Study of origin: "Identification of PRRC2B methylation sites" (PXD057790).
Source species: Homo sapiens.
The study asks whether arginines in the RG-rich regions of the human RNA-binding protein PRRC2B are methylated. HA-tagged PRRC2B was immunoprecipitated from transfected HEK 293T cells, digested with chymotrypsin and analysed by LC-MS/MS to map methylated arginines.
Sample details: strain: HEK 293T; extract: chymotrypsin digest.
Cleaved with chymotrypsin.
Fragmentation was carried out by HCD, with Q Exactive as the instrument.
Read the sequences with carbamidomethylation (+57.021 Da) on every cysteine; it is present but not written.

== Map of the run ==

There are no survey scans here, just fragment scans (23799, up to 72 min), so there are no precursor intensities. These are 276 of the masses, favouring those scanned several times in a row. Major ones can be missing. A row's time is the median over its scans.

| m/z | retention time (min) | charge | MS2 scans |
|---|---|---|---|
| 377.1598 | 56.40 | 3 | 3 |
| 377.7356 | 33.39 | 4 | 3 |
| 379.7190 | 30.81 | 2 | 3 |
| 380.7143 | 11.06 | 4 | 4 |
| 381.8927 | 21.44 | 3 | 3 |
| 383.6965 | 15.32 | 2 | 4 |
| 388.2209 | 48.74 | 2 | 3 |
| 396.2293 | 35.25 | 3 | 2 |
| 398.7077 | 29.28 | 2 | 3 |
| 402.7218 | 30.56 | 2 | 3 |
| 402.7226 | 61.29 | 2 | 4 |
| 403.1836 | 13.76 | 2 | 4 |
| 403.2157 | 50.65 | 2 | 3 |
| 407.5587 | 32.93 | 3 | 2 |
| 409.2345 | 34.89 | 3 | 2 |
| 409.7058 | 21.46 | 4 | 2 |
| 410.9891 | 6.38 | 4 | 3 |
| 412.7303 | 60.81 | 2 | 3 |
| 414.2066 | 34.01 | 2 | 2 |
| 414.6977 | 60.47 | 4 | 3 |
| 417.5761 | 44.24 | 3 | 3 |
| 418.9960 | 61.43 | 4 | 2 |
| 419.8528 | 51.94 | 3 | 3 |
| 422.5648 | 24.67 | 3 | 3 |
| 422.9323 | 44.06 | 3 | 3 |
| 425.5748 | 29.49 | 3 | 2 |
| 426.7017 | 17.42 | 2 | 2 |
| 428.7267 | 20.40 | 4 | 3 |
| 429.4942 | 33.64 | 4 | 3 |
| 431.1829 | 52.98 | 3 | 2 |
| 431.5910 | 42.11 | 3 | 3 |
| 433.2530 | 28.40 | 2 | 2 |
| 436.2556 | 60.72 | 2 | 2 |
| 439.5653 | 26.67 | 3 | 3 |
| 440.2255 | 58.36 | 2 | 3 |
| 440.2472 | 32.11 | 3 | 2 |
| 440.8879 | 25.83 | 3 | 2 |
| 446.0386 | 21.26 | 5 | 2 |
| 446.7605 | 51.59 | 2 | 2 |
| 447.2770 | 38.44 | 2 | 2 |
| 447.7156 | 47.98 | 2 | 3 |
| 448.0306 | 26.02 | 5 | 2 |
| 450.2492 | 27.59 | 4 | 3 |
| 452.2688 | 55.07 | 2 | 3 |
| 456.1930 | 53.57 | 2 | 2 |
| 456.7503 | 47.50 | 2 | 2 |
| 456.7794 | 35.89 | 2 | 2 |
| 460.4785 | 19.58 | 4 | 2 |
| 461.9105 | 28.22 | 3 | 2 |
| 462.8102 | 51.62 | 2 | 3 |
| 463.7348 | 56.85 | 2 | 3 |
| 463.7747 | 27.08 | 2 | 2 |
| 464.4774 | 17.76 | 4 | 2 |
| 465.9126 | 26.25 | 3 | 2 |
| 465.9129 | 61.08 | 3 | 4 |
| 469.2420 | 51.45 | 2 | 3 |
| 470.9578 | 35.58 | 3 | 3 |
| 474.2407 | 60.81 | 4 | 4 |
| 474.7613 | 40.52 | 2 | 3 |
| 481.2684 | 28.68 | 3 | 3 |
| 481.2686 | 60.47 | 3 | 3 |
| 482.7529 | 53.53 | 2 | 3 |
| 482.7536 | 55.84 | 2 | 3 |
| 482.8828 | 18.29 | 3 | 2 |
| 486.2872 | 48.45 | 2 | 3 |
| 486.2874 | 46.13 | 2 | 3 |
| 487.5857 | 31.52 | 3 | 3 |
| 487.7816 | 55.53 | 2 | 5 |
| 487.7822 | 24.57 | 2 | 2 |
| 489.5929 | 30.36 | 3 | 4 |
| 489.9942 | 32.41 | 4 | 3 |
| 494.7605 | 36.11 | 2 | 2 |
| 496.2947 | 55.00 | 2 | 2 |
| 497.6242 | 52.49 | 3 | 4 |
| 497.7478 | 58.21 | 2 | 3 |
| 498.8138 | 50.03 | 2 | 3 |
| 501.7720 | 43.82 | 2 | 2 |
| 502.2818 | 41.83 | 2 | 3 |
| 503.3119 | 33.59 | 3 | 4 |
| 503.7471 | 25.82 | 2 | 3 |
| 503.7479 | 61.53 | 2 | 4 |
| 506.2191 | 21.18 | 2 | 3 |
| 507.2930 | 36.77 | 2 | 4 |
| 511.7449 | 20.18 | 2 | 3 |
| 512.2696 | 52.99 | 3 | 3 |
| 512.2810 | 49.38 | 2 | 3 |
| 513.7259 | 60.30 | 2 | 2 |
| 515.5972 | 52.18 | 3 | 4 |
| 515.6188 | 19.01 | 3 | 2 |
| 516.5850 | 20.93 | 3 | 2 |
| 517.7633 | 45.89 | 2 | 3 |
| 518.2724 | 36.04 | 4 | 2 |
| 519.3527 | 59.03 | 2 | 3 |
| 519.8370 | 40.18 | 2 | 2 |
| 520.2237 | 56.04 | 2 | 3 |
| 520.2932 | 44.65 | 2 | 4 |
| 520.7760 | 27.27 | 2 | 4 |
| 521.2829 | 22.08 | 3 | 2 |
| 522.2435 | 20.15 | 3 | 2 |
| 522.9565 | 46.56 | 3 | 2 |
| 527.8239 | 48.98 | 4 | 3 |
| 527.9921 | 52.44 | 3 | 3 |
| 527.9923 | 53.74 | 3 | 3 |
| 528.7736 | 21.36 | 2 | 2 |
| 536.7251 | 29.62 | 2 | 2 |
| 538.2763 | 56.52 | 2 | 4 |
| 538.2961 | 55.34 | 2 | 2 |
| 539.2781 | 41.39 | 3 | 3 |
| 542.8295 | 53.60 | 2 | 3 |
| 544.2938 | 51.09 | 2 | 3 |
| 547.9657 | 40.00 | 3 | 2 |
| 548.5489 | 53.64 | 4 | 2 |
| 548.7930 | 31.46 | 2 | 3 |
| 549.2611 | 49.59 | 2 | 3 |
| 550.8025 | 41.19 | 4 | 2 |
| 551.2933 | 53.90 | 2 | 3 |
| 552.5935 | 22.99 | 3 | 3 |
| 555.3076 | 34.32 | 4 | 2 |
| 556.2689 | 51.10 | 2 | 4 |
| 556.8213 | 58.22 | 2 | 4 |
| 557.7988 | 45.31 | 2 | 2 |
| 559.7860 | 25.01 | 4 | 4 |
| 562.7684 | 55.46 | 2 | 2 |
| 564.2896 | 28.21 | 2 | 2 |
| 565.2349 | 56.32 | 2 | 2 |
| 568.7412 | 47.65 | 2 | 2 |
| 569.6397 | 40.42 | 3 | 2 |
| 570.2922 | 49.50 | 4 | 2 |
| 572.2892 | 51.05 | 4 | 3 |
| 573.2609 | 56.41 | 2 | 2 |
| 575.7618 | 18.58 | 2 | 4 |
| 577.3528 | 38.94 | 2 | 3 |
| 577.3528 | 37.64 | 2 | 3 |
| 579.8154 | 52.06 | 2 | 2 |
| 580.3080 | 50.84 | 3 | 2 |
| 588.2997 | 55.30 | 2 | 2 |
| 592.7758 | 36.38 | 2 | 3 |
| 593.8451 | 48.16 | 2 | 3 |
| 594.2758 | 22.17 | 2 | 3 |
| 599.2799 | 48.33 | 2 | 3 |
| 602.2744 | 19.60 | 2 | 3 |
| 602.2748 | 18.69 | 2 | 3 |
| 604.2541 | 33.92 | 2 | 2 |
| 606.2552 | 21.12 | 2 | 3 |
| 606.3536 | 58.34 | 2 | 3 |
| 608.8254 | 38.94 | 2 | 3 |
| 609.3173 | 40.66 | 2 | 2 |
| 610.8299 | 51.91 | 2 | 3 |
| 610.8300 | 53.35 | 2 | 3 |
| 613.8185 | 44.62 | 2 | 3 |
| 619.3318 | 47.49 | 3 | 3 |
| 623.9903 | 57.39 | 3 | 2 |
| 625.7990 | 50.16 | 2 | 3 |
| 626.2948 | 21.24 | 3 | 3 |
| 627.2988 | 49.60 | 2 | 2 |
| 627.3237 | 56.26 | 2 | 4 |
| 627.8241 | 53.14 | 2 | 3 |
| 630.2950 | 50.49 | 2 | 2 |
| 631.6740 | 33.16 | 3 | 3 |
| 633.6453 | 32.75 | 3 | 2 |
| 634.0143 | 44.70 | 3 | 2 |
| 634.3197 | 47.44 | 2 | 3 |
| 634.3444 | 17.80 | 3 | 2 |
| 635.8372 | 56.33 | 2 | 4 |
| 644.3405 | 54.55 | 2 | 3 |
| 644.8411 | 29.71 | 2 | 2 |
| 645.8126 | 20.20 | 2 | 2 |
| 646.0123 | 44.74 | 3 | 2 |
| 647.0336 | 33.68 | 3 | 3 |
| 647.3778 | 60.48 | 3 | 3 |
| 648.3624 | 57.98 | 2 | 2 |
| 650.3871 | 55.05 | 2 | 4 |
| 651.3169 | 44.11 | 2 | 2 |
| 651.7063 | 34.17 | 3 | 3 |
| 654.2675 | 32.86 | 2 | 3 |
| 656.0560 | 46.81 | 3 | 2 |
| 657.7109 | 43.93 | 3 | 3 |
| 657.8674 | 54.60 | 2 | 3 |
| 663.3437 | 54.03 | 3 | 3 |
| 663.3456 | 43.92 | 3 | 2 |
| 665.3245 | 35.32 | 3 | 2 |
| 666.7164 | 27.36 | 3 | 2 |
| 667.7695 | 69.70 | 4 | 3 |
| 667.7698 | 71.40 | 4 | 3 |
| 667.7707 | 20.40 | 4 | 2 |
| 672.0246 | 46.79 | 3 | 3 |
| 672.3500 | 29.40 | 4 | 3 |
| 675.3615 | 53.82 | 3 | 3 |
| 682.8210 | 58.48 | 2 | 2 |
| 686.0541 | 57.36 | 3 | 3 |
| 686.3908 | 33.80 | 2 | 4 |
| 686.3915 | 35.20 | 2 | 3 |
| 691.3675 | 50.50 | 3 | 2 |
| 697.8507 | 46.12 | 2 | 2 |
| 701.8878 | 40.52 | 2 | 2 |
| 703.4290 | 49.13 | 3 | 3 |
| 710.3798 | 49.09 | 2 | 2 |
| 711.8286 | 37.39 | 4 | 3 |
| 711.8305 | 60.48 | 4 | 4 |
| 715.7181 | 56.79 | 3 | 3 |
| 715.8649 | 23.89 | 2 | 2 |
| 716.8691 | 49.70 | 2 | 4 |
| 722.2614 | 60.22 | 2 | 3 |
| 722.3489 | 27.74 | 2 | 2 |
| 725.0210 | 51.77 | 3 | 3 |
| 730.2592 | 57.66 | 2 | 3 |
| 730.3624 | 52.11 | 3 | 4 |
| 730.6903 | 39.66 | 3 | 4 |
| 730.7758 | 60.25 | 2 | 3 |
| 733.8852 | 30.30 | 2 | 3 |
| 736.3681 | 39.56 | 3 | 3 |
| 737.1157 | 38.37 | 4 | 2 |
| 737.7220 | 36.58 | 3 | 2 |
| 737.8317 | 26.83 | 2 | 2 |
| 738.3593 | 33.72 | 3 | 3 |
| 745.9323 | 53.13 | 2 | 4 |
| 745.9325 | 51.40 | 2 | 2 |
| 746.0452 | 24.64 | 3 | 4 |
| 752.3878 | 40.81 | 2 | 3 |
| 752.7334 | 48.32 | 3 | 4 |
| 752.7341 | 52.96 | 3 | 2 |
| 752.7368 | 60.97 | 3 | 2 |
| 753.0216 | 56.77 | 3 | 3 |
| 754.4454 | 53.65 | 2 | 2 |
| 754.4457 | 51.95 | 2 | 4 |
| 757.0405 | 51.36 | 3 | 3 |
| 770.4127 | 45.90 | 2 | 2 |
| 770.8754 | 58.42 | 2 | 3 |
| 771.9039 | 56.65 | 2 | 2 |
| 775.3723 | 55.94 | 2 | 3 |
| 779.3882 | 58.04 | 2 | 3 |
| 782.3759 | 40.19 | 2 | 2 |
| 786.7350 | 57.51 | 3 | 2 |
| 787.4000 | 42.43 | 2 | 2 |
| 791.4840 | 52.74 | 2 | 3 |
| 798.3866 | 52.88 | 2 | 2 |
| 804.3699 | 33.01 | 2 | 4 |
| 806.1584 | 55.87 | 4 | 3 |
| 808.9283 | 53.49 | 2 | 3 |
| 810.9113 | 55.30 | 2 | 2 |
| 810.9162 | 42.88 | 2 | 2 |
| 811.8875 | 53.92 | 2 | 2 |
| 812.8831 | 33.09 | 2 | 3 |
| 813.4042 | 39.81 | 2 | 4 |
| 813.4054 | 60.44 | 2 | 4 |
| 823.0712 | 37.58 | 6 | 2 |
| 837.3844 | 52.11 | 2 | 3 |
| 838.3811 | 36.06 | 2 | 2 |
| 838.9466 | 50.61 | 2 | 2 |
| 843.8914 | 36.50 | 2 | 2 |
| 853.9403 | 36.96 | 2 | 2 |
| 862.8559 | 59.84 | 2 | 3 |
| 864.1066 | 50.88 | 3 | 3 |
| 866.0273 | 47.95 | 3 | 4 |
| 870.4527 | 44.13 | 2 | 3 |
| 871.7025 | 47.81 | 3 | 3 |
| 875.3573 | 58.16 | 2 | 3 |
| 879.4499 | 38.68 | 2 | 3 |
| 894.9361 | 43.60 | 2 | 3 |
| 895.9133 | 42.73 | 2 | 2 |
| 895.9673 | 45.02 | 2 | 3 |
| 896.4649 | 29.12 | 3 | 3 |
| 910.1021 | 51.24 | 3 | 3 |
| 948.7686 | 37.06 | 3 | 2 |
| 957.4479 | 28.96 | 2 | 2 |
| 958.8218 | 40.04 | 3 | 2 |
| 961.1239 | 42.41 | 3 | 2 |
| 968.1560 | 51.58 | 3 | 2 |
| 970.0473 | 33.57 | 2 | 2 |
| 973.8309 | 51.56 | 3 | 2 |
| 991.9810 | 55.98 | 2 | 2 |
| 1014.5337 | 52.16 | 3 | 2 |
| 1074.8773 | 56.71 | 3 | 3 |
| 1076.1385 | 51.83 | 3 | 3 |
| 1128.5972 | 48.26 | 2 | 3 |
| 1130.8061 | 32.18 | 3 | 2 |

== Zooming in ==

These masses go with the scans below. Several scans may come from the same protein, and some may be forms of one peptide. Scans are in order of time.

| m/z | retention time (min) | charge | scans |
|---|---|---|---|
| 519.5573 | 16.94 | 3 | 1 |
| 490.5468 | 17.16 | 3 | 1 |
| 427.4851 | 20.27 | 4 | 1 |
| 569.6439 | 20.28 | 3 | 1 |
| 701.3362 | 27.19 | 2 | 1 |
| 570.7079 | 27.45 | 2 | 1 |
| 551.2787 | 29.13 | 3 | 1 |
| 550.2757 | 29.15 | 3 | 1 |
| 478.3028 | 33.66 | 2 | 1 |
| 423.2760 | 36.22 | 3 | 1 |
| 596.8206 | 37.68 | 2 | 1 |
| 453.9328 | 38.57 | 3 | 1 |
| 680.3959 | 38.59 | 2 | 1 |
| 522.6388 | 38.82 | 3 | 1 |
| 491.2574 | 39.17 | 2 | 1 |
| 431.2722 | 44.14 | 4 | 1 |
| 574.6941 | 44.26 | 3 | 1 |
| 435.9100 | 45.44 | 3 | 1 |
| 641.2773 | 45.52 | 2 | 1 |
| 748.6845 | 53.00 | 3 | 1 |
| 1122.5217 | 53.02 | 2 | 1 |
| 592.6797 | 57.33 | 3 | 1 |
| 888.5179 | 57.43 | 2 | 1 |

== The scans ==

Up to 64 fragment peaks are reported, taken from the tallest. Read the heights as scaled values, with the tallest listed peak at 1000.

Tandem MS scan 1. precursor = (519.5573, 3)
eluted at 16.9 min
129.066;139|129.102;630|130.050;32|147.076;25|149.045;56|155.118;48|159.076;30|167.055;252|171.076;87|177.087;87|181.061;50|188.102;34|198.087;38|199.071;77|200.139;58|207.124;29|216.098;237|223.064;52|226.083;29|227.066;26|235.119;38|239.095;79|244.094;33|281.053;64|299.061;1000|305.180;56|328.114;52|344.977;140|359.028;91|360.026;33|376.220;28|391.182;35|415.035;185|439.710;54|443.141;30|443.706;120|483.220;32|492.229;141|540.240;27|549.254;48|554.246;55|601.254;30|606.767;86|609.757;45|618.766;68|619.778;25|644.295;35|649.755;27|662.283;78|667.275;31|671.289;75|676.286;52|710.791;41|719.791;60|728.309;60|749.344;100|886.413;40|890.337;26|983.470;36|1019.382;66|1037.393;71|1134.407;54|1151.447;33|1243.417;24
Interpretation: TNEDNPHGNDSAKAS
Confidence in the match: 99%
From: X-ray repair cross-complementing protein 6 (XRCC6, P12956)
Fragment ions: 159.076 y2-18 | 177.087 y2 | 188.102 a2 | 198.087 b2-18 | 199.071 b2-17 | 216.098 b2 | 305.180 y3 | 328.114 b3-17 | 376.220 y4 | 443.141 b4-17 | 443.706 y9^2 | 492.229 y10^2 | 549.254 y11^2 | 606.767 y12^2 | 662.283 y13-18^2 | 671.289 y13^2 | 719.791 y14-17^2 | 728.309 y14^2 | 749.344 y8

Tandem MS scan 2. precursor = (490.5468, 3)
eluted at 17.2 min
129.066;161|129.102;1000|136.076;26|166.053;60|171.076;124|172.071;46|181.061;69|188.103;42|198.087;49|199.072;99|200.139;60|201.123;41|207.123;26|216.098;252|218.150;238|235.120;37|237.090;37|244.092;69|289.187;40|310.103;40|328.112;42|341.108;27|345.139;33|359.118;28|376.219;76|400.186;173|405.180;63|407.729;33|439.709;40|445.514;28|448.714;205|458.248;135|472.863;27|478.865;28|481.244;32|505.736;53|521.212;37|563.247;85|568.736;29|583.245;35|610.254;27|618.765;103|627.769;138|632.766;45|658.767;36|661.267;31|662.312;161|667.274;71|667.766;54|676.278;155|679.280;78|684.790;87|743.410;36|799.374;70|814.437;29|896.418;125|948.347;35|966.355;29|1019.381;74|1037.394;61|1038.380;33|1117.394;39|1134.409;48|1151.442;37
Against scan 1, the neutral mass is about 87.03 Da lighter. Shared peaks include scan 1's b2. Moved by the same mass, divided by the ion's charge: that scan's y3 to 218.150 (y2 here), y4 to 289.187 (y3 here), y8 to 662.312 (y7 here), y9^2 to 400.186 (y8^2 here), y10^2 to 448.714 (y9^2 here).
Interpretation: TNEDNPHGNDSAKA
Confidence in the match: 99%
From: X-ray repair cross-complementing protein 6 (XRCC6, P12956)
Fragment ions: 172.071 internal GN | 188.103 a2 | 198.087 b2-18 | 199.072 b2-17 | 200.139 y2-18 | 201.123 y2-17 | 207.123 internal PH-28 | 216.098 b2 | 218.150 y2 | 235.120 internal PH | 244.092 internal NE | 289.187 y3 | 328.112 b3-17 | 341.108 internal NED-18 | 345.139 b3 | 359.118 internal NED | 376.219 y4 | 400.186 y8^2 | 439.709 y9-18^2 | 448.714 y9^2 | 505.736 y10^2 | 521.212 internal PHGND | 563.247 y11^2 | 618.765 y12-18^2 | 627.769 y12^2 | 662.312 y7 | 676.278 y13-17^2 | 684.790 y13^2 | 799.374 y8 | 896.418 y9

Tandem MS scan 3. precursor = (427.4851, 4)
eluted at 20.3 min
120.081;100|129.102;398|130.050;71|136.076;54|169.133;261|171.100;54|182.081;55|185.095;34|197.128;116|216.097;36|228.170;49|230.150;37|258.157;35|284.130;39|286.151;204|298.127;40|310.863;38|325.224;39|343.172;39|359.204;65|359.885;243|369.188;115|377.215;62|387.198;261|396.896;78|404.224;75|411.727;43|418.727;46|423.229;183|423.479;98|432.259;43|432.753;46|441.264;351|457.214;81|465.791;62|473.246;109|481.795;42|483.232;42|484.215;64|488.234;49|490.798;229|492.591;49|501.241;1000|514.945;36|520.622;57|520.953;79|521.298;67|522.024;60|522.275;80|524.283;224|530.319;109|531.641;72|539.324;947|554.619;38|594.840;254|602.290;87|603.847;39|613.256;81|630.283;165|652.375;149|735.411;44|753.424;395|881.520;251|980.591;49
Interpretation: RETNEPVKTKTRTF
Confidence in the match: 99%
From: X-ray repair cross-complementing protein 6 (XRCC6, P12956)
Fragment ions: 120.081 imm F | 169.133 internal PV-28 | 185.095 b3-18^2 | 197.128 internal PV | 216.097 internal TN | 228.170 internal VK | 230.150 internal KT | 258.157 a2 | 286.151 b2 | 325.224 internal PVK | 359.204 a3 | 359.885 y9^3 | 369.188 b3-18 | 377.215 y6^2 | 387.198 b3 | 432.259 y7-18^2 | 432.753 y7-17^2 | 441.264 y7^2 | 473.246 a4 | 481.795 y8-18^2 | 483.232 b4-18 | 484.215 b4-17 | 490.798 y8^2 | 501.241 b4 | 524.283 y4 | 530.319 y9-18^2 | 539.324 y9^2 | 594.840 y10-18^2 | 602.290 a5 | 603.847 y10^2 | 613.256 b5-17 | 630.283 b5 | 652.375 y5 | 735.411 y6-18 | 753.424 y6 | 881.520 y7 | 980.591 y8

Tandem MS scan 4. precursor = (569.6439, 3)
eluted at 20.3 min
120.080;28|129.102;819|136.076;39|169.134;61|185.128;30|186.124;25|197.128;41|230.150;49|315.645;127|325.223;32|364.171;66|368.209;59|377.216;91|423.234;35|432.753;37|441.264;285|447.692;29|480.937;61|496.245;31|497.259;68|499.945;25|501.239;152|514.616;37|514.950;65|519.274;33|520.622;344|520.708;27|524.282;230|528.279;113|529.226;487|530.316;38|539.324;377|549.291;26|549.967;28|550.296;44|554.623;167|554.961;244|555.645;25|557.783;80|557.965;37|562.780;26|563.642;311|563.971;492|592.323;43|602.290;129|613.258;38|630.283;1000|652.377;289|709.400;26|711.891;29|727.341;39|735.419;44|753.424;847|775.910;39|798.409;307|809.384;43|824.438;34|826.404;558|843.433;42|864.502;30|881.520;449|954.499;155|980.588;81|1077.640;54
Same neutral mass as scan 3, in a different charge state and at about the same time. The peaks in common include that scan's y4, y5, y6, y6^2, y7, y7^2, y8 and y9^2.
Interpretation: RETNEPVKTKTRTF
Confidence in the match: 99%
From: X-ray repair cross-complementing protein 6 (XRCC6, P12956)
Fragment ions: 120.080 imm F | 169.134 internal PV-28 | 197.128 internal PV | 230.150 internal KT | 315.645 b5^2 | 325.223 internal PVK | 364.171 b6^2 | 368.209 y6-18^2 | 377.216 y6^2 | 423.234 y3 | 432.753 y7-17^2 | 441.264 y7^2 | 501.239 b4 | 519.274 b9-18^2 | 524.282 y4 | 528.279 b9^2 | 530.316 y9-18^2 | 539.324 y9^2 | 563.642 precursor-18^3 | 563.971 precursor-17^3 | 592.323 b10^2 | 602.290 a5 | 613.258 b5-17 | 630.283 b5 | 652.377 y5 | 711.891 b12-18^2 | 727.341 b6 | 735.419 y6-18 | 753.424 y6 | 775.910 y13^2 | 798.409 a7 | 809.384 b7-17 | 826.404 b7 | 881.520 y7 | 954.499 b8 | 980.588 y8 | 1077.640 y9

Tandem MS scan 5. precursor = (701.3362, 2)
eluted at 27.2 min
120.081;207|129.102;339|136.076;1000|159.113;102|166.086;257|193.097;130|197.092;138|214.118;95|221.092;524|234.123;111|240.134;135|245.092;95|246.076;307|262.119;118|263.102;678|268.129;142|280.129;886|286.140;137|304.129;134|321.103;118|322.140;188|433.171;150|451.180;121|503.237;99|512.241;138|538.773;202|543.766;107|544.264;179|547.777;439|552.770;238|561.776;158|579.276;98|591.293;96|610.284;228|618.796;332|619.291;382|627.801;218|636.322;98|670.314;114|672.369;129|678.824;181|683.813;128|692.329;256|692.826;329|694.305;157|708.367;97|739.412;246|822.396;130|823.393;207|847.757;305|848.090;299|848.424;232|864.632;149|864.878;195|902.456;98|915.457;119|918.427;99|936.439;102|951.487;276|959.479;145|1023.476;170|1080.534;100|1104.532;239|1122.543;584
Interpretation: YGTEKDKNSVNF
Confidence in the match: 99%
From: X-ray repair cross-complementing protein 6 (XRCC6, P12956)
Fragment ions: 120.081 imm F | 136.076 imm Y | 166.086 y1 | 193.097 a2 | 214.118 internal VN | 221.092 b2 | 262.119 y2-18 | 263.102 y2-17 | 280.129 y2 | 304.129 b3-18 | 322.140 b3 | 433.171 b4-18 | 451.180 b4 | 503.237 b9-18^2 | 512.241 b9^2 | 552.770 b10-18^2 | 561.776 b10^2 | 579.276 b5 | 591.293 y10^2 | 610.284 b11-17^2 | 618.796 b11^2 | 692.329 precursor-18^2 | 692.826 precursor-17^2 | 694.305 b6 | 708.367 y6 | 822.396 b7 | 823.393 y7 | 918.427 b8-18 | 936.439 b8 | 951.487 y8 | 1023.476 b9 | 1080.534 y9 | 1104.532 b10-18 | 1122.543 b10

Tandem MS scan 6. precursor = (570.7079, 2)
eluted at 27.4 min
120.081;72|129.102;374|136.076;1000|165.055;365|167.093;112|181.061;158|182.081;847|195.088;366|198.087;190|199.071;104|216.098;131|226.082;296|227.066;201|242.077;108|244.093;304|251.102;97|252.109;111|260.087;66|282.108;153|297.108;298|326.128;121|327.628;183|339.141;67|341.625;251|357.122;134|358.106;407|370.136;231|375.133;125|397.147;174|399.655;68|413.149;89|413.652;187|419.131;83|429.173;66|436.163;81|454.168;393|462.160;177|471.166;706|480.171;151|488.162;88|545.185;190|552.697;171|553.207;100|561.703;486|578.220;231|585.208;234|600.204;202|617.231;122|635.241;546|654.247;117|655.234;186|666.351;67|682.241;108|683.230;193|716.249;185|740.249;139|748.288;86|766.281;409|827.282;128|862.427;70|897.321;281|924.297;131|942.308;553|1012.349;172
Interpretation: QDMMGHGSDY
Confidence in the match: 99%
From: X-ray repair cross-complementing protein 6 (XRCC6, P12956)
Fragment ions: 136.076 imm Y | 167.093 internal GH-28 | 182.081 y1 | 195.088 internal GH | 216.098 a2 | 226.082 b2-18 | 227.066 b2-17 | 242.077 internal GSD-18 | 244.093 b2 | 252.109 internal GHG | 260.087 internal GSD | 297.108 y2 | 326.128 internal MGH | 339.141 internal GHGS | 341.625 b6-18^2 | 357.122 b3-18 | 358.106 b3-17 | 370.136 b7-18^2 | 375.133 b3 | 397.147 internal HGSD | 413.652 b8-18^2 | 471.166 b9-18^2 | 480.171 b9^2 | 488.162 b4-18 | 545.185 b5-18 | 561.703 precursor-18^2 | 578.220 y5 | 617.231 y6-18 | 635.241 y6 | 682.241 b6-18 | 683.230 b6-17 | 740.249 b7-17 | 766.281 y7 | 827.282 b8-17 | 897.321 y8 | 942.308 b9-17 | 1012.349 y9

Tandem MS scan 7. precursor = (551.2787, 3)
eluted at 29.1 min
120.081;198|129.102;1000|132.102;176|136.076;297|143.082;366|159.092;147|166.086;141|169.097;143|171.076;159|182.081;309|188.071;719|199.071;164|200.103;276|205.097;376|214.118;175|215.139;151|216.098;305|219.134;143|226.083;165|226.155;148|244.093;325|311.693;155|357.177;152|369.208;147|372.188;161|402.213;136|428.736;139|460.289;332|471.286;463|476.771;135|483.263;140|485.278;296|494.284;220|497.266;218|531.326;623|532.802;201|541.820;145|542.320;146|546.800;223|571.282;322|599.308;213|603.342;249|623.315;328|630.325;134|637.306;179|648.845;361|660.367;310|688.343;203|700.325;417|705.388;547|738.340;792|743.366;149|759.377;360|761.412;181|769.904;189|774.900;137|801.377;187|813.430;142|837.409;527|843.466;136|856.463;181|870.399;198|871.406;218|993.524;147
Interpretation: RIEGDETSTEAATRL at M+3
Confidence in the match: 99%
From: DNA-directed RNA polymerases I, II, and III subunit RPABC3 (POLR2H, P52434)
Fragment ions: 132.102 y1 | 460.289 y4 | 531.326 y5 | 571.282 b5 | 660.367 y6 | 700.325 b6 | 738.340 y14-17^2 | 761.412 y7 | 801.377 b7 | 870.399 b8-18 | 871.406 b8-18 13C

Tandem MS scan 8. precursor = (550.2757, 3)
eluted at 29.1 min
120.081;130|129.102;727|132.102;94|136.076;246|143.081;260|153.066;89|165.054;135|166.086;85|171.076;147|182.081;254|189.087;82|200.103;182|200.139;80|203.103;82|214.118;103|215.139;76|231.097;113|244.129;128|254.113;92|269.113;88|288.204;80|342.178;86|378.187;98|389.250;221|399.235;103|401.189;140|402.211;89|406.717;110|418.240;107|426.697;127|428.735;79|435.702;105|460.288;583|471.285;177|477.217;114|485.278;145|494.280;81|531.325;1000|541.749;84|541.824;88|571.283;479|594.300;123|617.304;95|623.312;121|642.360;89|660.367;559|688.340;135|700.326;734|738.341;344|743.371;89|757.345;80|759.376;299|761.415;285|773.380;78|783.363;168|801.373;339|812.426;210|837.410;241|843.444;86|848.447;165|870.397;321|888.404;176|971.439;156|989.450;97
Interpretation: RIEGDETSTEAATRL
Confidence in the match: 99%
From: DNA-directed RNA polymerases I, II, and III subunit RPABC3 (POLR2H, P52434)
Fragment ions: 132.102 y1 | 171.076 internal TS-18 | 189.087 internal TS | 203.103 internal ET-28 | 231.097 internal ET | 244.129 internal AAT | 288.204 y2 | 389.250 y3 | 399.235 b3 | 401.189 b7^2 | 435.702 b8-18^2 | 460.288 y4 | 531.325 y5 | 571.283 b5 | 642.360 y6-18 | 660.367 y6 | 700.326 b6 | 738.341 y14-17^2 | 761.415 y7 | 773.380 a7 | 783.363 b7-18 | 801.373 b7 | 848.447 y8 | 870.397 b8-18 | 888.404 b8 | 971.439 b9-18 | 989.450 b9
Further peaks fit a co-eluting peptide: AAAQAASQHVF, 2+, precursor 550.78. Ions: 143.081 b2 | 166.086 y1 | 214.118 b3 | 342.178 b4 | 402.211 y3 | 617.304 y5 | 688.340 y6 | 759.376 y7

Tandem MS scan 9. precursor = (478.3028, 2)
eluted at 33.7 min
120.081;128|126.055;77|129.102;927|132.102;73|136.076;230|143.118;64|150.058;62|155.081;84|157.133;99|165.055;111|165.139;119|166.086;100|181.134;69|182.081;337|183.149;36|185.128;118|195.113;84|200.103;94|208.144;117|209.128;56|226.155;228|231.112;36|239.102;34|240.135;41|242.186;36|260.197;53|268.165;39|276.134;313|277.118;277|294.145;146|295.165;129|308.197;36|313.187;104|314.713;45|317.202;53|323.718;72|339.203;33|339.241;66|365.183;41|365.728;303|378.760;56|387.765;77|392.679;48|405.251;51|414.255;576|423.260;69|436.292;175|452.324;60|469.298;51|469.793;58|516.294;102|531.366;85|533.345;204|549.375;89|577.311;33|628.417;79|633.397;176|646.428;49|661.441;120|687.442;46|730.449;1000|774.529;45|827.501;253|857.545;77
Interpretation: KPPPIKLY
Confidence in the match: 99%
From: X-ray repair cross-complementing protein 6 (XRCC6, P12956)
Fragment ions: 136.076 imm Y | 182.081 y1 | 195.113 internal PP | 208.144 b2-18 | 209.128 b2-17 | 226.155 b2 | 242.186 internal IK | 295.165 y2 | 308.197 internal PPI | 317.202 y5^2 | 339.241 internal PIK | 365.728 y6^2 | 378.760 b7-18^2 | 387.765 b7^2 | 405.251 y3-18 | 414.255 y7^2 | 423.260 y3 | 436.292 internal PPIK | 452.324 internal PIKL | 469.298 precursor-18^2 | 469.793 precursor-17^2 | 533.345 b5 | 549.375 internal PPIKL | 633.397 y5 | 646.428 internal PPPIKL | 661.441 b6 | 730.449 y6 | 774.529 b7 | 827.501 y7

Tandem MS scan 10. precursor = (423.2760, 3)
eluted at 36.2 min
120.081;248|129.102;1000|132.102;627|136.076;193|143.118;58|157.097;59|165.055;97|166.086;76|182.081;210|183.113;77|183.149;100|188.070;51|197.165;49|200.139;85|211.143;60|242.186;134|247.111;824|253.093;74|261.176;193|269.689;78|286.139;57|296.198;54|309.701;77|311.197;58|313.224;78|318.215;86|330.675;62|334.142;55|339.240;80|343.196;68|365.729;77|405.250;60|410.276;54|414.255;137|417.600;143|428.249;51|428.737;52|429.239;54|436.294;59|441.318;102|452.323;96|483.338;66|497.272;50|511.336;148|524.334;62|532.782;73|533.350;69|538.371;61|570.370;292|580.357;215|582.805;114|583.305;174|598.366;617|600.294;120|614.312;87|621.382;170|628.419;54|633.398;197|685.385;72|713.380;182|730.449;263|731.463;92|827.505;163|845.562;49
Against scan 9, the neutral mass is about 312.22 Da heavier. Recurring here: that scan's y1, y5, y6, y6^2, y7 and y7^2. Moved by the same mass: that scan's b2 to 538.371 (b5 here), b5 to 845.562 (b8 here).
Interpretation: KALKPPPIKLY
Confidence in the match: 99%
From: X-ray repair cross-complementing protein 6 (XRCC6, P12956)
Fragment ions: 136.076 imm Y | 182.081 y1 | 183.113 b2-17 | 200.139 b2 | 261.176 b5-17^2 | 269.689 b5^2 | 296.198 b3-17 | 309.701 b6-17^2 | 313.224 b3 | 318.215 b6^2 | 339.240 internal LKP | 365.729 y6^2 | 405.250 y3-18 | 410.276 internal ALKP | 414.255 y7^2 | 417.600 precursor-17^3 | 436.294 internal LKPP | 441.318 b4 | 452.323 internal PIKL | 538.371 b5 | 633.398 y5 | 730.449 y6 | 827.505 y7 | 845.562 b8

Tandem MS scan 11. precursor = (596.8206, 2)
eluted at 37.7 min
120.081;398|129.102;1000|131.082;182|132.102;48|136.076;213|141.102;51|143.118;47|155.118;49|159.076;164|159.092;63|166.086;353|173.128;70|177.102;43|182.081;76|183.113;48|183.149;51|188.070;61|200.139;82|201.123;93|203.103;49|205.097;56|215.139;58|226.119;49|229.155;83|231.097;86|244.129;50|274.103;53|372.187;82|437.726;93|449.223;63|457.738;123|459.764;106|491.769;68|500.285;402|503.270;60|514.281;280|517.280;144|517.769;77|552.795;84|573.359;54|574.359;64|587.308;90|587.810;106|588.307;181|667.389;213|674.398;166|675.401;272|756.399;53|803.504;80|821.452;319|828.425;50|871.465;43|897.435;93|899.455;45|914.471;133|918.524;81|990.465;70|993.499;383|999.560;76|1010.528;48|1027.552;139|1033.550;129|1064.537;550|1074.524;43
Interpretation: KAGDLRDTGIF
Confidence in the match: 99%
From: X-ray repair cross-complementing protein 6 (XRCC6, P12956)
Fragment ions: 120.081 imm F | 166.086 y1 | 183.113 b2-17 | 200.139 b2 | 274.103 internal DTG | 372.187 b4 | 449.223 b9-17^2 | 457.738 b9^2 | 514.281 b10^2 | 587.810 precursor-18^2 | 588.307 precursor-17^2 | 756.399 b7 | 821.452 y7 | 897.435 b9-17 | 914.471 b9 | 993.499 y9 | 999.560 a10 | 1010.528 b10-17 | 1027.552 b10 | 1064.537 y10

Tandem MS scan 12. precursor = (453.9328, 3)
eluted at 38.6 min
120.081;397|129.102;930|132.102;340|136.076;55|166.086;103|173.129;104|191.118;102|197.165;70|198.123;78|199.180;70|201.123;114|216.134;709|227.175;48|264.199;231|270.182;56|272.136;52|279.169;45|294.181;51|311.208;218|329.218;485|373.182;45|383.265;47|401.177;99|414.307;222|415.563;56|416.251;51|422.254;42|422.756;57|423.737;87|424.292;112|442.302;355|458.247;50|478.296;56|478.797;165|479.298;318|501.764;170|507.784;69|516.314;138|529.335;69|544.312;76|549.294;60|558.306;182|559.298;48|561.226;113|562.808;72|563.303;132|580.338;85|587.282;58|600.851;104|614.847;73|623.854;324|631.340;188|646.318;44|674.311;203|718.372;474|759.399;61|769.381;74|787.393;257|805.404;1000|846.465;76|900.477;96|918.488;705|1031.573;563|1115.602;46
Interpretation: ISKIISSDRDLL
Confidence in the match: 99%
From: X-ray repair cross-complementing protein 6 (XRCC6, P12956)
Fragment ions: 132.102 y1 | 173.129 a2 | 198.123 internal SK-18 | 201.123 b2 | 216.134 internal SK | 227.175 y2-18 | 272.136 internal DR | 311.208 b3-18 | 329.218 b3 | 414.307 a4 | 424.292 b4-18 | 442.302 b4 | 516.314 y4 | 558.306 b10^2 | 580.338 y10^2 | 614.847 b11^2 | 623.854 y11^2 | 631.340 y5 | 718.372 y6 | 787.393 y7-18 | 805.404 y7 | 900.477 y8-18 | 918.488 y8 | 1031.573 y9 | 1115.602 b10

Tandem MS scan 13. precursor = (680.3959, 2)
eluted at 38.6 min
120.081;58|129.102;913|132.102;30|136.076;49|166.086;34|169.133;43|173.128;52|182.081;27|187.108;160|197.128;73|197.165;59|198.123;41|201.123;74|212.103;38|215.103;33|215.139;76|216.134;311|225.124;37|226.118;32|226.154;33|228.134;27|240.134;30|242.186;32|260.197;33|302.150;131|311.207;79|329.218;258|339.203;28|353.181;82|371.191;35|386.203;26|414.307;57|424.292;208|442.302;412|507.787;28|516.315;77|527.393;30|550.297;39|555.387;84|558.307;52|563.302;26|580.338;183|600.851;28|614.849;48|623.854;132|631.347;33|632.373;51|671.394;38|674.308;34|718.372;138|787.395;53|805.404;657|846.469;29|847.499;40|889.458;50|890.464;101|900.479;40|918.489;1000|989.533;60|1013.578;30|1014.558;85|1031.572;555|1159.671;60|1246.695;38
Same neutral mass as scan 12, in a different charge state and at about the same time. Recurring here: that scan's y4, y5, y6, y7, y8, y9, y10^2 and y11^2.
Interpretation: ISKIISSDRDLL
Confidence in the match: 99%
From: X-ray repair cross-complementing protein 6 (XRCC6, P12956)
Fragment ions: 132.102 y1 | 173.128 a2 | 198.123 internal SK-18 | 201.123 b2 | 216.134 internal SK | 242.186 internal KI | 311.207 b3-18 | 329.218 b3 | 414.307 a4 | 424.292 b4-18 | 442.302 b4 | 516.315 y4 | 527.393 a5 | 555.387 b5 | 558.307 b10^2 | 580.338 y10^2 | 614.849 b11^2 | 623.854 y11^2 | 631.347 y5 | 671.394 precursor-18^2 | 718.372 y6 | 787.395 y7-18 | 805.404 y7 | 900.479 y8-18 | 918.489 y8 | 1031.572 y9 | 1159.671 y10 | 1246.695 y11

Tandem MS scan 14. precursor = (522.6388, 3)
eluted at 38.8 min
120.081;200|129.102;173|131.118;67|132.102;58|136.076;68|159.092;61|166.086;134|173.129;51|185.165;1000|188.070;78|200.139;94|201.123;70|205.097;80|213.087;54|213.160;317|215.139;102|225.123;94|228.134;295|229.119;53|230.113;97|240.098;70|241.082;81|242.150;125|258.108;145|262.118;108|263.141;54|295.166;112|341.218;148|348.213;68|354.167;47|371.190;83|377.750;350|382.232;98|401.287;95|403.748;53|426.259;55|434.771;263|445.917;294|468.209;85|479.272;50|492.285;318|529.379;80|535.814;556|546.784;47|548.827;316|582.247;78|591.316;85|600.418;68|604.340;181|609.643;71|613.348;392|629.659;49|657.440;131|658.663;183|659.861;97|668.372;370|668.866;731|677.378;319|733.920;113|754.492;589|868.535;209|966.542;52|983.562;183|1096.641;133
Interpretation: VLQELDNPGAKRIL
Confidence in the match: 99%
From: X-ray repair cross-complementing protein 6 (XRCC6, P12956)
Fragment ions: 132.102 y1 | 185.165 a2 | 200.139 internal AK | 201.123 internal LD-28 | 213.160 b2 | 229.119 internal LD | 230.113 internal QE-28 | 240.098 internal QE-18 | 242.150 internal LQ | 258.108 internal QE | 341.218 b3 | 371.190 internal LQE | 377.750 y7^2 | 401.287 y3 | 426.259 y8-17^2 | 434.771 y8^2 | 492.285 y9^2 | 529.379 y4 | 548.827 y10^2 | 600.418 y5 | 604.340 y11-18^2 | 613.348 y11^2 | 657.440 y6 | 668.372 y12-18^2 | 668.866 y12-17^2 | 677.378 y12^2 | 733.920 y13^2 | 754.492 y7 | 868.535 y8 | 966.542 y9-17 | 983.562 y9 | 1096.641 y10

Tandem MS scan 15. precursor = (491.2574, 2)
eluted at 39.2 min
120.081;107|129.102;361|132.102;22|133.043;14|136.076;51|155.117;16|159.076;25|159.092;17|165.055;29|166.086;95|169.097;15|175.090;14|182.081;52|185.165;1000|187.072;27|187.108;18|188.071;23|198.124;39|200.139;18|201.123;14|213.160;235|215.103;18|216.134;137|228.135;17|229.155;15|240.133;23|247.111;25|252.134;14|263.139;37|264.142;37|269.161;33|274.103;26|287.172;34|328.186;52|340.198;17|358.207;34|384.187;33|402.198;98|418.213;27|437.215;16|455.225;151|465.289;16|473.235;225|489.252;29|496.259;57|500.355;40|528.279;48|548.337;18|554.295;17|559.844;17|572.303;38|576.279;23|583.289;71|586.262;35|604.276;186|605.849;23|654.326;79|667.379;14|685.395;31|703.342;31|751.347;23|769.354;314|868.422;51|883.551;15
Interpretation: LVDASKAMF
Confidence in the match: 99%
From: X-ray repair cross-complementing protein 6 (XRCC6, P12956)
Fragment ions: 120.081 imm F | 159.076 internal AS | 166.086 y1 | 185.165 a2 | 187.072 internal DA | 187.108 internal VD-28 | 198.124 internal SK-18 | 200.139 internal KA | 213.160 b2 | 215.103 internal VD | 216.134 internal SK | 269.161 internal ASK-18 | 274.103 internal DAS | 287.172 internal ASK | 328.186 b3 | 358.207 internal ASKA | 402.198 internal DASK | 418.213 internal SKAM | 496.259 y4 | 583.289 y5 | 654.326 y6 | 667.379 b7-18 | 751.347 y7-18 | 769.354 y7 | 868.422 y8

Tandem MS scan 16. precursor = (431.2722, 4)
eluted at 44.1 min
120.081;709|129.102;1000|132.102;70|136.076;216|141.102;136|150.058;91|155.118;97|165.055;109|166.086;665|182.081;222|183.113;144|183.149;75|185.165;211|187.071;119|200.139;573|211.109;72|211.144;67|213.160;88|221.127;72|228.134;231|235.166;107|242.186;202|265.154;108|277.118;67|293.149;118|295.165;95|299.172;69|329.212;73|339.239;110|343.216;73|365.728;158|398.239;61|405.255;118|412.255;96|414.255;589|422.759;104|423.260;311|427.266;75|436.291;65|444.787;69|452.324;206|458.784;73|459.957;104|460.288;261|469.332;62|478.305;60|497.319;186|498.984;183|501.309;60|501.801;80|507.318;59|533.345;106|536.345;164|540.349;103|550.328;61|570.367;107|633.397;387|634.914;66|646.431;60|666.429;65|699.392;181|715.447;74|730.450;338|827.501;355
Against scan 10, this peptide measures about 454.25 Da heavier. Shared peaks include that scan's y1, y5, y6, y6^2, y7 and y7^2.
Interpretation: NLVQKALKPPPIKLY
Confidence in the match: 99%
From: X-ray repair cross-complementing protein 6 (XRCC6, P12956)
Fragment ions: 136.076 imm Y | 182.081 y1 | 200.139 a2 | 211.109 b2-17 | 228.134 b2 | 295.165 y2 | 339.239 internal LKP | 365.728 y6^2 | 414.255 y7^2 | 423.260 y3 | 427.266 internal VQKA | 436.291 internal LKPP | 452.324 internal PIKL | 478.305 y8^2 | 498.984 y13^3 | 533.345 internal PPPIK | 536.345 y4 | 570.367 y10^2 | 633.397 y5 | 646.431 internal PPPIKL | 730.450 y6 | 827.501 y7

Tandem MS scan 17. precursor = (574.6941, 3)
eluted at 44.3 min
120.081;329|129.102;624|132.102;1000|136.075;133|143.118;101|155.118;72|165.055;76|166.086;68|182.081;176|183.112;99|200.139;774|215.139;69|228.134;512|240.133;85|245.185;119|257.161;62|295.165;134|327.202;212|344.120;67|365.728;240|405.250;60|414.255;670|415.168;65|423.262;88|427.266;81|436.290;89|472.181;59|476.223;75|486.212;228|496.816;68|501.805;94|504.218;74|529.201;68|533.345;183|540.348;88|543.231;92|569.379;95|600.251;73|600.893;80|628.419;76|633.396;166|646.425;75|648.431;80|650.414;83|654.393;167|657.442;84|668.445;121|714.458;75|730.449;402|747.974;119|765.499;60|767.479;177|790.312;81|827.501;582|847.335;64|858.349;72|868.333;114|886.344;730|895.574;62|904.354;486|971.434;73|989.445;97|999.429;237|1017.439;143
The same neutral mass as scan 16, at another charge and at about the same time. Recurring here: that scan's y1, y2, y3, y5, y6, y6^2, y7 and y7^2.
Interpretation: NLVQKALKPPPIKLY
Confidence in the match: 99%
From: X-ray repair cross-complementing protein 6 (XRCC6, P12956)
Fragment ions: 136.075 imm Y | 182.081 y1 | 200.139 a2 | 228.134 b2 | 257.161 internal QK | 295.165 y2 | 327.202 b3 | 365.728 y6^2 | 405.250 y3-18 | 414.255 y7^2 | 423.262 y3 | 427.266 internal VQKA | 436.290 internal LKPP | 496.816 b9^2 | 533.345 internal PPPIK | 633.396 y5 | 646.425 internal PPPIKL | 650.414 b12^2 | 654.393 b6 | 714.458 b13^2 | 730.449 y6 | 747.974 y13^2 | 767.479 b7 | 827.501 y7 | 895.574 b8

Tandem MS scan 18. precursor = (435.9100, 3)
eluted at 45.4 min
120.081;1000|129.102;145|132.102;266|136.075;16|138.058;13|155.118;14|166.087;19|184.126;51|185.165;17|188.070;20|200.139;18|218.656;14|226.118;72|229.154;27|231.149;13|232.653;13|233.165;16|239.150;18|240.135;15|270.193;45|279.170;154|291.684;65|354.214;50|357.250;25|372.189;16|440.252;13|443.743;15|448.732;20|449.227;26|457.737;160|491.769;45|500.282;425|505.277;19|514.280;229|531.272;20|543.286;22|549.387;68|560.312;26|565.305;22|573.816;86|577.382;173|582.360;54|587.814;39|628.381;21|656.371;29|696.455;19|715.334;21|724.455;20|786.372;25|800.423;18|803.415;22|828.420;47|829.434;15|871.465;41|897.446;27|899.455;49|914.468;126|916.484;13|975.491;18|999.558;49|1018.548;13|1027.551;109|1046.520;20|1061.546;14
Relative to scan 11, the neutral mass is about 113.08 Da heavier. Shared peaks include that scan's b2, b4, b9, b9^2, b10 and b10^2. Moved by the same mass: that scan's y1 to 279.170 (y2 here).
Interpretation: KAGDLRDTGIFL
Confidence in the match: 90%
From: X-ray repair cross-complementing protein 6 (XRCC6, P12956)
Fragment ions: 120.081 b3-18^2 | 132.102 y1 | 200.139 b2 | 239.150 b3-18 | 240.135 b3-17 | 270.193 internal LR | 279.170 y2 | 372.189 b4 | 448.732 b9-18^2 | 449.227 b9-17^2 | 457.737 b9^2 | 505.277 b10-18^2 | 514.280 b10^2 | 587.814 b11^2 | 897.446 b9-17 | 914.468 b9 | 999.558 a10 | 1027.551 b10

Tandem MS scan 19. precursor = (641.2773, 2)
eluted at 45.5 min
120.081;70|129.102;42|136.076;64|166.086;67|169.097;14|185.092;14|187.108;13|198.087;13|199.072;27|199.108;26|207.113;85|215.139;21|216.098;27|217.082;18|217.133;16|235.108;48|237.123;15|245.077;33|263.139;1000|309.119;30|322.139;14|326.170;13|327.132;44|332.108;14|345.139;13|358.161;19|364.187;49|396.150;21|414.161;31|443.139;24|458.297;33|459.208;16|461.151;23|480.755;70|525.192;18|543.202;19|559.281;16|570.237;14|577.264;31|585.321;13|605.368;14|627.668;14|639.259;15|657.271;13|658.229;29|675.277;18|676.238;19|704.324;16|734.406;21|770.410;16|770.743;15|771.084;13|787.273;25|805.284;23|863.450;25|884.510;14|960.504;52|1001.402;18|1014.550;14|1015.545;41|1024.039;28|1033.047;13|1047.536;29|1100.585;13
Interpretation: ESQSEDELTPF
Confidence in the match: 99%
From: X-ray repair cross-complementing protein 6 (XRCC6, P12956)
Fragment ions: 120.081 imm F | 166.086 y1 | 198.087 internal SQ-18 | 199.072 b2-18 | 199.108 internal TP | 215.139 internal LT | 216.098 internal SQ | 217.082 b2 | 245.077 internal ED | 263.139 y2 | 327.132 b3-18 | 332.108 internal SED | 345.139 b3 | 358.161 internal DEL | 364.187 y3 | 414.161 b4-18 | 459.208 internal DELT | 461.151 internal SEDE | 543.202 b5-18 | 658.229 b6-18 | 676.238 b6 | 787.273 b7-18 | 805.284 b7 | 1001.402 b9-18

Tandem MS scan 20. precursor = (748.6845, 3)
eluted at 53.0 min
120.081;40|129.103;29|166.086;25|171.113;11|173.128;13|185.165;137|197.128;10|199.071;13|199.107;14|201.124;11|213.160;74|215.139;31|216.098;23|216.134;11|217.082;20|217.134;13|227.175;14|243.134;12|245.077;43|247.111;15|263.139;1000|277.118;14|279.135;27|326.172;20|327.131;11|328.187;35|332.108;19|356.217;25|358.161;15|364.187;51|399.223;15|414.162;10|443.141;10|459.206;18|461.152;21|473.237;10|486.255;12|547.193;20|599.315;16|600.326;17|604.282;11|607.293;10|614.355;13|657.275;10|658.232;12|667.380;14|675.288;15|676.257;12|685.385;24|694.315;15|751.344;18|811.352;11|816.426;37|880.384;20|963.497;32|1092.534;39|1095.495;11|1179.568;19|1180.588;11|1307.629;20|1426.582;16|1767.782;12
Against scan 19, this peptide measures about 962.49 Da heavier. Recurring here: that scan's y1, y2 and y3. Shifted by that mass: scan 19's b2 to 1179.568 (b11 here), b3 to 1307.629 (b12 here), b7 to 1767.782 (b16 here).
Interpretation: LVDASKAMFESQSEDELTPF
Confidence in the match: 99%
From: X-ray repair cross-complementing protein 6 (XRCC6, P12956)
Fragment ions: 120.081 imm F | 166.086 y1 | 171.113 internal TP-28 | 185.165 a2 | 197.128 internal LT-18 | 199.071 internal ES-18 | 199.107 internal TP | 213.160 b2 | 215.139 internal LT | 216.098 internal SQ | 216.134 internal SK | 217.082 internal ES | 243.134 internal EL | 245.077 internal ED | 263.139 y2 | 277.118 internal FE | 328.187 b3 | 332.108 internal SED | 358.161 internal DEL | 364.187 y3 | 399.223 b4 | 459.206 internal DELT | 461.152 internal SEDE | 486.255 b5 | 614.355 b6 | 667.380 b7-18 | 685.385 b7 | 811.352 b15-17^2 | 816.426 b8 | 963.497 b9 | 1092.534 b10 | 1179.568 b11 | 1307.629 b12 | 1767.782 b16

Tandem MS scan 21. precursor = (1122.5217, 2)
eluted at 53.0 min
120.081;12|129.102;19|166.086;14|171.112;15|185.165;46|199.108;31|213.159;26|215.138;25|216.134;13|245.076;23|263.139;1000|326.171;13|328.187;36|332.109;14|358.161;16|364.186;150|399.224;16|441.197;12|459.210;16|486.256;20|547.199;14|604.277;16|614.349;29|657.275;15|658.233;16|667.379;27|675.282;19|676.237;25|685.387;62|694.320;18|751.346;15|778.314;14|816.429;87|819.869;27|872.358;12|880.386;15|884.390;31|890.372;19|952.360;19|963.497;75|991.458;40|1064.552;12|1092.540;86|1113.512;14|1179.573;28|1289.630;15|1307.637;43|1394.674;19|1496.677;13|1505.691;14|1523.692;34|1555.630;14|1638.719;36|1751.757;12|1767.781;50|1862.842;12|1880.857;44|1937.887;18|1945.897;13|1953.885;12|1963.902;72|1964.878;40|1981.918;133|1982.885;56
Same neutral mass as scan 20, in a different charge state and at about the same time. Recurring here: that scan's b9, b10, b11, b12, b16, y1, y2 and y3.
Interpretation: LVDASKAMFESQSEDELTPF
Confidence in the match: 99%
From: X-ray repair cross-complementing protein 6 (XRCC6, P12956)
Fragment ions: 120.081 imm F | 166.086 y1 | 171.112 internal TP-28 | 185.165 a2 | 199.108 internal TP | 213.159 b2 | 215.138 internal LT | 216.134 internal SK | 245.076 internal ED | 263.139 y2 | 328.187 b3 | 332.109 internal SED | 358.161 internal DEL | 364.186 y3 | 399.224 b4 | 459.210 internal DELT | 486.256 b5 | 614.349 b6 | 667.379 b7-18 | 685.387 b7 | 816.429 b8 | 819.869 b15^2 | 884.390 b16^2 | 963.497 b9 | 991.458 b18^2 | 1092.540 b10 | 1113.512 precursor-18^2 | 1179.573 b11 | 1289.630 b12-18 | 1307.637 b12 | 1394.674 b13 | 1505.691 b14-18 | 1523.692 b14 | 1638.719 b15 | 1767.781 b16 | 1862.842 b17-18 | 1880.857 b17 | 1963.902 b18-18 | 1964.878 b18-17 | 1981.918 b18

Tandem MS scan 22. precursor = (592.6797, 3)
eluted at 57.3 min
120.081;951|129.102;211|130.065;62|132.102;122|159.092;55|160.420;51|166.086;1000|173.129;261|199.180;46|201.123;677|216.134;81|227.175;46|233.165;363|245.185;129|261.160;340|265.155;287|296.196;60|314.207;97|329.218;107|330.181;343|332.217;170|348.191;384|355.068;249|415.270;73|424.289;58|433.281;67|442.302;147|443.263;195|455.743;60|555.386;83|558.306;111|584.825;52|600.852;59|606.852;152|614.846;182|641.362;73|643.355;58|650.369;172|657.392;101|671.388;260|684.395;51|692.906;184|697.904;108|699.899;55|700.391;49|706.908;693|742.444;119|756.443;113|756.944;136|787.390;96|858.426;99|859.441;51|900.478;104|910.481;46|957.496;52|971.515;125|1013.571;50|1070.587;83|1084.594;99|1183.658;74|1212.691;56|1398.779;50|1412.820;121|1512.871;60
Against scan 13, the neutral mass is about 416.24 Da heavier. Recurring here: that scan's b2, b3, b4, b5, b10^2 and b11^2.
Interpretation: ISKIISSDRDLLAVVF
Confidence in the match: 99%
From: X-ray repair cross-complementing protein 6 (XRCC6, P12956)
Fragment ions: 120.081 imm F | 166.086 y1 | 173.129 a2 | 199.180 internal II-28 | 201.123 b2 | 216.134 internal SK | 227.175 internal II | 265.155 y2 | 296.196 internal IIS-18 | 314.207 internal IIS | 329.218 b3 | 424.289 b4-18 | 442.302 b4 | 555.386 b5 | 558.306 b10^2 | 614.846 b11^2 | 671.388 b12^2 | 697.904 b13-18^2 | 706.908 b13^2 | 756.443 b14^2 | 756.944 b14^2 13C | 1412.820 b13

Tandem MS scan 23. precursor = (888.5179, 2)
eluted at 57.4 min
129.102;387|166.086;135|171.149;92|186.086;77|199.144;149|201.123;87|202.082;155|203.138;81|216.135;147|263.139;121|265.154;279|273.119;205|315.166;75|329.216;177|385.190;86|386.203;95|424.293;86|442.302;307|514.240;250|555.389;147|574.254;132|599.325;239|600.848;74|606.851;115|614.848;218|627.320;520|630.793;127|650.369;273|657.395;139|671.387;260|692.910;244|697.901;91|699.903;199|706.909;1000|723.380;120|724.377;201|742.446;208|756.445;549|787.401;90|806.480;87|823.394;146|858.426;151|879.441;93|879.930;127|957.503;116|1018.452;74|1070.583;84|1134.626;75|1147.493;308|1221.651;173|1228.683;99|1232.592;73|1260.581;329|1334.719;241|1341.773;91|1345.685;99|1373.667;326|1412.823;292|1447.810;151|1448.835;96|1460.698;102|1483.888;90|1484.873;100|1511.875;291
The same neutral mass as scan 22, in a different charge state and at about the same time. The peaks in common include that scan's b5, b11^2, b12^2, b13, b13^2, b14^2, y1 and y2.
Interpretation: ISKIISSDRDLLAVVF
Confidence in the match: 99%
From: X-ray repair cross-complementing protein 6 (XRCC6, P12956)
Fragment ions: 166.086 y1 | 171.149 internal VV-28 | 199.144 internal VV | 201.123 b2 | 216.135 internal SK | 265.154 y2 | 329.216 b3 | 424.293 b4-18 | 442.302 b4 | 555.389 b5 | 614.848 b11^2 | 671.387 b12^2 | 697.901 b13-18^2 | 706.909 b13^2 | 756.445 b14^2 | 1134.626 y10 | 1221.651 y11 | 1228.683 b11 | 1334.719 y12 | 1341.773 b12 | 1412.823 b13 | 1447.810 y13 | 1483.888 a14 | 1511.875 b14

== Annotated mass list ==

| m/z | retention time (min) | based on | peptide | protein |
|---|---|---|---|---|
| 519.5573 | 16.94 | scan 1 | TNEDNPHGNDSAKAS | XRCC6 |
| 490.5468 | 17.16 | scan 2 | TNEDNPHGNDSAKA | XRCC6 |
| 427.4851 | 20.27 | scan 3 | RETNEPVKTKTRTF | XRCC6 |
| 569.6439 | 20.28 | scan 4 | RETNEPVKTKTRTF | XRCC6 |
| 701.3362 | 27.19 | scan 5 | YGTEKDKNSVNF | XRCC6 |
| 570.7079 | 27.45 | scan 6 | QDMMGHGSDY | XRCC6 |
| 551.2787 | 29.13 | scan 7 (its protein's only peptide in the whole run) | RIEGDETSTEAATRL at M+3 | POLR2H (rests on one peptide) |
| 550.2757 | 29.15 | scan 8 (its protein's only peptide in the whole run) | RIEGDETSTEAATRL | POLR2H (rests on one peptide) |
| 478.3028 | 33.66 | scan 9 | KPPPIKLY | XRCC6 |
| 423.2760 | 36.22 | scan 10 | KALKPPPIKLY | XRCC6 |
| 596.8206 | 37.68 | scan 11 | KAGDLRDTGIF | XRCC6 |
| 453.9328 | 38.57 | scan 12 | ISKIISSDRDLL | XRCC6 |
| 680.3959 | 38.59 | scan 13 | ISKIISSDRDLL | XRCC6 |
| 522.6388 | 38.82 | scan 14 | VLQELDNPGAKRIL | XRCC6 |
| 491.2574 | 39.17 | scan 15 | LVDASKAMF | XRCC6 |
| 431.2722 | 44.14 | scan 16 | NLVQKALKPPPIKLY | XRCC6 |
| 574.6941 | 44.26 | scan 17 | NLVQKALKPPPIKLY | XRCC6 |
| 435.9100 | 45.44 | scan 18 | KAGDLRDTGIFL | XRCC6 |
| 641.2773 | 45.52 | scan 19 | ESQSEDELTPF | XRCC6 |
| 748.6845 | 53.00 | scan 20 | LVDASKAMFESQSEDELTPF | XRCC6 |
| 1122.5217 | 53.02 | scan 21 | LVDASKAMFESQSEDELTPF | XRCC6 |
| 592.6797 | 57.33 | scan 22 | ISKIISSDRDLLAVVF | XRCC6 |
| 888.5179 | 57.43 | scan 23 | ISKIISSDRDLLAVVF | XRCC6 |

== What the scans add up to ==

- Scans 1, 2, 3, 4, 5, 6, 9, 10, 11, 12, 13, 14, 15, 16, 17, 18, 19, 20, 21, 22 and 23: 16 peptides of X-ray repair cross-complementing protein 6 (XRCC6, P12956). These scans cover residues 41-60, 72-99, 104-117, 132-141, 170-184, 189-200 and 275-303 of its 609 residues.